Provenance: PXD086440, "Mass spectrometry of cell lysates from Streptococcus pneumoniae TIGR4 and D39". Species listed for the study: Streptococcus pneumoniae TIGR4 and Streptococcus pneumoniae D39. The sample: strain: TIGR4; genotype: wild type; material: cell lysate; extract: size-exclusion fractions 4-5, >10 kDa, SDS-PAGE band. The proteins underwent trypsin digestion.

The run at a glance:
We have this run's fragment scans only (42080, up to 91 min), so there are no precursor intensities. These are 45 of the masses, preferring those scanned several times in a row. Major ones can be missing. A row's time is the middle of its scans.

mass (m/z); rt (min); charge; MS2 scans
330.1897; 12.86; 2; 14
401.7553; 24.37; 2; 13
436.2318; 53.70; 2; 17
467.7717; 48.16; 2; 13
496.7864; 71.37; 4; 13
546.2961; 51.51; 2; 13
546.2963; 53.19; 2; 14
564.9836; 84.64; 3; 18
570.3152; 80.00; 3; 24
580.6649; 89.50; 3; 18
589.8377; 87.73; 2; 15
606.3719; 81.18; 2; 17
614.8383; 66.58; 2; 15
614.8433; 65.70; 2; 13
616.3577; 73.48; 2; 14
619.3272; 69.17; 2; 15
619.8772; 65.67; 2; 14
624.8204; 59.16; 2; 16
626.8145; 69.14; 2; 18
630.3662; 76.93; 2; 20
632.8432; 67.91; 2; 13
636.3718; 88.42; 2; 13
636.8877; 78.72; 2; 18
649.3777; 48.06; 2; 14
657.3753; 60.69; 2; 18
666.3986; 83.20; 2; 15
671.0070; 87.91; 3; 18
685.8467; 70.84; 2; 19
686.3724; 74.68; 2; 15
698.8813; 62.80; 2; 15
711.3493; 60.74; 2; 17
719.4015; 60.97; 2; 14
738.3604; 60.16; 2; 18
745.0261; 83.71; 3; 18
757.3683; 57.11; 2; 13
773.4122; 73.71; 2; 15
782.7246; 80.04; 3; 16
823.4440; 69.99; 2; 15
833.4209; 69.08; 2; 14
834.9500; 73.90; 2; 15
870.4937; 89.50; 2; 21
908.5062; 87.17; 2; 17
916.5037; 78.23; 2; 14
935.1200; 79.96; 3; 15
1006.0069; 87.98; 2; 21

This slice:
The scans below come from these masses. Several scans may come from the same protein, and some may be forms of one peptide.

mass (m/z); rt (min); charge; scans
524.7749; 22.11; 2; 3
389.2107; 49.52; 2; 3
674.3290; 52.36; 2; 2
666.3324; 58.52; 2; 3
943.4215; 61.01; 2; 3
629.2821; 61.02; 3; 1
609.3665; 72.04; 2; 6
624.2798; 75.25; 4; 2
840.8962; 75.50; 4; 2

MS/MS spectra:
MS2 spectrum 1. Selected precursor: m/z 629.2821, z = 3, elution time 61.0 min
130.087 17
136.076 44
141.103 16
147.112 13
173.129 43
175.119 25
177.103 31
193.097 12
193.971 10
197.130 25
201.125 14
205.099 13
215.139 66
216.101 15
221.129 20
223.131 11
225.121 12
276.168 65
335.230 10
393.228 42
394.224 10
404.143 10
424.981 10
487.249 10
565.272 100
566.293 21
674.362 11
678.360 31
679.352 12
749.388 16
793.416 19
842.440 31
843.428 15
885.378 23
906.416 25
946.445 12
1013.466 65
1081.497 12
Interpretation: SINTAC(+57.02)SSSNDAIGDAFR [fairly confident, 90%]
Protein: 3-oxoacyl-[acyl-carrier-protein] synthase 2 (fabF, A0A0H2ZMK1)
Peak annotations:
* 175.119 = y1
* 393.228 = y3
* 565.272 = y5
* 678.360 = y6
* 749.388 = y7
* 201.125 = b2
* 487.249 = b5
* 173.129 = a2
* 404.143 = internal SSND

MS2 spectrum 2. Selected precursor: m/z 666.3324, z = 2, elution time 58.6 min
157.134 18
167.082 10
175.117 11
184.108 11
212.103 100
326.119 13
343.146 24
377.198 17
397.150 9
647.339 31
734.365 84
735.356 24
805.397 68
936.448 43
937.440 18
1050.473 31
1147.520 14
Interpretation: ALPNMASGNVAMR [confident, 99%]
Protein: 3-oxoacyl-[acyl-carrier-protein] synthase 2 (fabF, A0A0H2ZMK1)
Peak annotations:
* 175.117 = y1
* 377.198 = y3
* 647.339 = y6
* 734.365 = y7
* 805.397 = y8
* 936.448 = y9
* 1050.473 = y10
* 1147.520 = y11
* 937.440 = b10-H2O
* 157.134 = a2
* 184.108 = internal PN-CO
* 212.103 = internal PN
* 343.146 = internal PNM

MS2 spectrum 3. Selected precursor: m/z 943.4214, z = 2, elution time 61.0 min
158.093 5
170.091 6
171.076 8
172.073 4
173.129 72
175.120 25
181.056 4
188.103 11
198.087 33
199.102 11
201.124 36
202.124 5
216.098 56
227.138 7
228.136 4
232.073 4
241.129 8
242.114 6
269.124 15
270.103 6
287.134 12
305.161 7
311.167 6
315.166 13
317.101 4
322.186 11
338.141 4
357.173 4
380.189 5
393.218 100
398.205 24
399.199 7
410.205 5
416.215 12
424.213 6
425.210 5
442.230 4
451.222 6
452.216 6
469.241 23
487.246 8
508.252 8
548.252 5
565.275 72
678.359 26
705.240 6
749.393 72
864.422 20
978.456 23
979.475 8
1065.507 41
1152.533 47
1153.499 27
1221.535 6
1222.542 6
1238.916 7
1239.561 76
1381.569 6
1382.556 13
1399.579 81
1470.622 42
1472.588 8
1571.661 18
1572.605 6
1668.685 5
Same neutral mass as scan 1, at another charge and at about the same time. Recurring here: that scan's b2, b5, y1, y3, y5, y6 and y7.
Interpretation: SINTAC(+57.02)SSSNDAIGDAFR [confident, 99%]
Protein: 3-oxoacyl-[acyl-carrier-protein] synthase 2 (fabF, A0A0H2ZMK1)
Peak annotations:
* 175.120 = y1
* 322.186 = y2
* 393.218 = y3
* 508.252 = y4
* 565.275 = y5
* 678.359 = y6
* 749.393 = y7
* 864.422 = y8
* 978.456 = y9
* 1065.507 = y10
* 1152.533 = y11
* 1239.561 = y12
* 1399.579 = y13
* 1470.622 = y14
* 1571.661 = y15
* 201.124 = b2
* 315.166 = b3
* 416.215 = b4
* 487.246 = b5
* 158.093 = y1-NH3
* 305.161 = y2-NH3
* 548.252 = y5-NH3
* 1221.535 = y12-H2O
* 1222.542 = y12-NH3
* 1381.569 = y13-H2O
* 1382.556 = y13-NH3
* 1668.685 = y16-NH3
* 398.205 = b4-H2O
* 469.241 = b5-H2O
* 173.129 = a2
* 188.103 = internal NT-CO
* 198.087 = internal NT-H2O
* 216.098 = internal NT
* 228.136 = internal IN
* 232.073 = internal AC(+57.02)
* 269.124 = internal NTA-H2O
* 287.134 = internal NTA

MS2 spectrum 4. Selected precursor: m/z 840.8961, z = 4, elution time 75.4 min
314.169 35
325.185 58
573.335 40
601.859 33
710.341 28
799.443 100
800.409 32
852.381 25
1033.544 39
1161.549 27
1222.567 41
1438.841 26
Interpretation: GATILAEVVGYGNTC(+57.02)DAYHM(+15.99)TSPHPEGQGAIK [tentative, 60%]
Protein: 3-oxoacyl-[acyl-carrier-protein] synthase 2 (fabF, A0A0H2ZMK1), if the peptide is right
Peak annotations:
* 573.335 = y6
* 799.443 = y8
* 1033.544 = y10
* 325.185 = b4-H2O
* 314.169 = internal LAE

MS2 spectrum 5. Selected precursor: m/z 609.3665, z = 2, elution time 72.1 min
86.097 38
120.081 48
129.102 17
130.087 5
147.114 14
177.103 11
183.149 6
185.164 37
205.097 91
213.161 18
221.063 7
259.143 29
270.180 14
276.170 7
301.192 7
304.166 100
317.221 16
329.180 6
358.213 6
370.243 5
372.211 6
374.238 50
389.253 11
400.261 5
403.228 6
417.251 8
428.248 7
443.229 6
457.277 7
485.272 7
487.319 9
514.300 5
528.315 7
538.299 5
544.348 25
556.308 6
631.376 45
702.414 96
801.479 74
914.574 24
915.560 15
Interpretation: FGVIVASGIGGIK [confident, 99%]
Protein: 3-oxoacyl-[acyl-carrier-protein] synthase 2 (fabF, A0A0H2ZMK1)
Peak annotations:
* 147.114 = y1
* 317.221 = y3
* 374.238 = y4
* 487.319 = y5
* 544.348 = y6
* 631.376 = y7
* 702.414 = y8
* 801.479 = y9
* 914.574 = y10
* 205.097 = b2
* 304.166 = b3
* 417.251 = b4
* 129.102 = y1-H2O
* 130.087 = y1-NH3
* 177.103 = a2
* 276.170 = a3
* 389.253 = a4
* 185.164 = internal VI-CO
* 213.161 = internal VI
* 270.180 = internal GVI
* 329.180 = internal ASGI
* 86.097 = Imm-L/I
* 120.081 = Imm-F

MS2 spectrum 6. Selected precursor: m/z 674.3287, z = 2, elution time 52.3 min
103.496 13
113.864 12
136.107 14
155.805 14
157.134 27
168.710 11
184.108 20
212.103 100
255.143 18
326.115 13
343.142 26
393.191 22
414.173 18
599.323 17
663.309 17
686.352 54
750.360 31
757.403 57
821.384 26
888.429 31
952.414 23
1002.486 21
Compared with scan 2, this peptide measures about 15.99 Da heavier. Moved by the same mass: scan 2's y3 to 393.191, y7 to 750.360, y8 to 821.384.
Interpretation: ALPNMASGNVAM(+15.99)R [fairly confident, 90%]
Protein: 3-oxoacyl-[acyl-carrier-protein] synthase 2 (fabF, A0A0H2ZMK1)
Peak annotations:
* 393.191 = y3
* 750.360 = y7
* 821.384 = y8
* 599.323 = y6-CH4SO
* 157.134 = a2

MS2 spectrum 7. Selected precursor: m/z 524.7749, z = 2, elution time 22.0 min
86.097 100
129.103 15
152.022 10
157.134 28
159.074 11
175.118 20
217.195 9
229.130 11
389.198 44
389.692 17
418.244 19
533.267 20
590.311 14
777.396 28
Interpretation: ASIPFDKDR [confident, 99%]
Protein: 3-oxoacyl-[acyl-carrier-protein] synthase 2 (fabF, A0A0H2ZMK1)
Peak annotations:
* 175.118 = y1
* 418.244 = y3
* 533.267 = y4
* 777.396 = y6
* 389.198 = y6++
* 159.074 = b2
* 86.097 = Imm-L/I

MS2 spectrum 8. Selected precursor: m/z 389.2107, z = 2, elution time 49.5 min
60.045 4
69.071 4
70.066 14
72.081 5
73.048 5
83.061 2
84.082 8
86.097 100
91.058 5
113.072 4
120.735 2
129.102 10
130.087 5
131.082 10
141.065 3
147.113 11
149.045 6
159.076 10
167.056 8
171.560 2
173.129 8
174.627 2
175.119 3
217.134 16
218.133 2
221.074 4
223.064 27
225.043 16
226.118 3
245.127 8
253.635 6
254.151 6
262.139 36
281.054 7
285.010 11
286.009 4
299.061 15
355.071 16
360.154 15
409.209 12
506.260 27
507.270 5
Compared with scan 7, the neutral mass is about 271.13 Da lighter. Recurring here: scan 7's b2. Moved by the same mass, divided by the ion's charge: that scan's y3 to 147.113 (y1 here), y4 to 262.139 (y2 here), y6 to 506.260 (y4 here), y6++ to 253.635 (y4++ here).
Interpretation: ASIPFDK [confident, 99%]
Protein: 3-oxoacyl-[acyl-carrier-protein] synthase 2 (fabF, A0A0H2ZMK1)
Peak annotations:
* 147.113 = y1
* 262.139 = y2
* 409.209 = y3
* 506.260 = y4
* 253.635 = y4++
* 159.076 = b2
* 129.102 = y1-H2O
* 130.087 = y1-NH3
* 141.065 = b2-H2O
* 254.151 = b3-H2O
* 131.082 = a2
* 217.134 = internal PF-CO
* 245.127 = internal PF
* 360.154 = internal PFD
* 60.045 = Imm-S
* 70.066 = Imm-P
* 84.082 = Imm-K-NH3
* 86.097 = Imm-L/I

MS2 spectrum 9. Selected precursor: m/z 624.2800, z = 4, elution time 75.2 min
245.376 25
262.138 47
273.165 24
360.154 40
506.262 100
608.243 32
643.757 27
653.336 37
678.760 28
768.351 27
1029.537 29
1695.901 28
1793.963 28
Interpretation: FDHSDFDVHNAAEIQDFPFDK [tentative, 60%]
Protein: 3-oxoacyl-[acyl-carrier-protein] synthase 2 (fabF, A0A0H2ZMK1), if the peptide is right
Peak annotations:
* 262.138 = y2
* 506.262 = y4
* 653.336 = y5
* 768.351 = y6
* 360.154 = internal DFP

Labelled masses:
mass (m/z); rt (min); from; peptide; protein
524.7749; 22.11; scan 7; ASIPFDKDR; fabF
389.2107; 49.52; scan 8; ASIPFDK; fabF
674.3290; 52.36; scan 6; ALPNMASGNVAM(+15.99)R; fabF
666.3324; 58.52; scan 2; ALPNMASGNVAMR; fabF
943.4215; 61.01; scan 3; SINTAC(+57.02)SSSNDAIGDAFR; fabF
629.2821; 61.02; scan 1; SINTAC(+57.02)SSSNDAIGDAFR; fabF
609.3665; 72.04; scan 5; FGVIVASGIGGIK; fabF
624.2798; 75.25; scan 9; FDHSDFDVHNAAEIQDFPFDK (uncertain); fabF, if the peptide is right
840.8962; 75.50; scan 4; GATILAEVVGYGNTC(+57.02)DAYHM(+15.99)TSPHPEGQGAIK (uncertain); fabF, if the peptide is right

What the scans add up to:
- Scans 1, 2, 3, 5, 6, 7 and 8: 5 peptides of 3-oxoacyl-[acyl-carrier-protein] synthase 2 (fabF, A0A0H2ZMK1). These scans cover residues 101-113, 138-150, 159-176 and 218-226 of its 411 residues. Scans 4 and 9 may belong here too.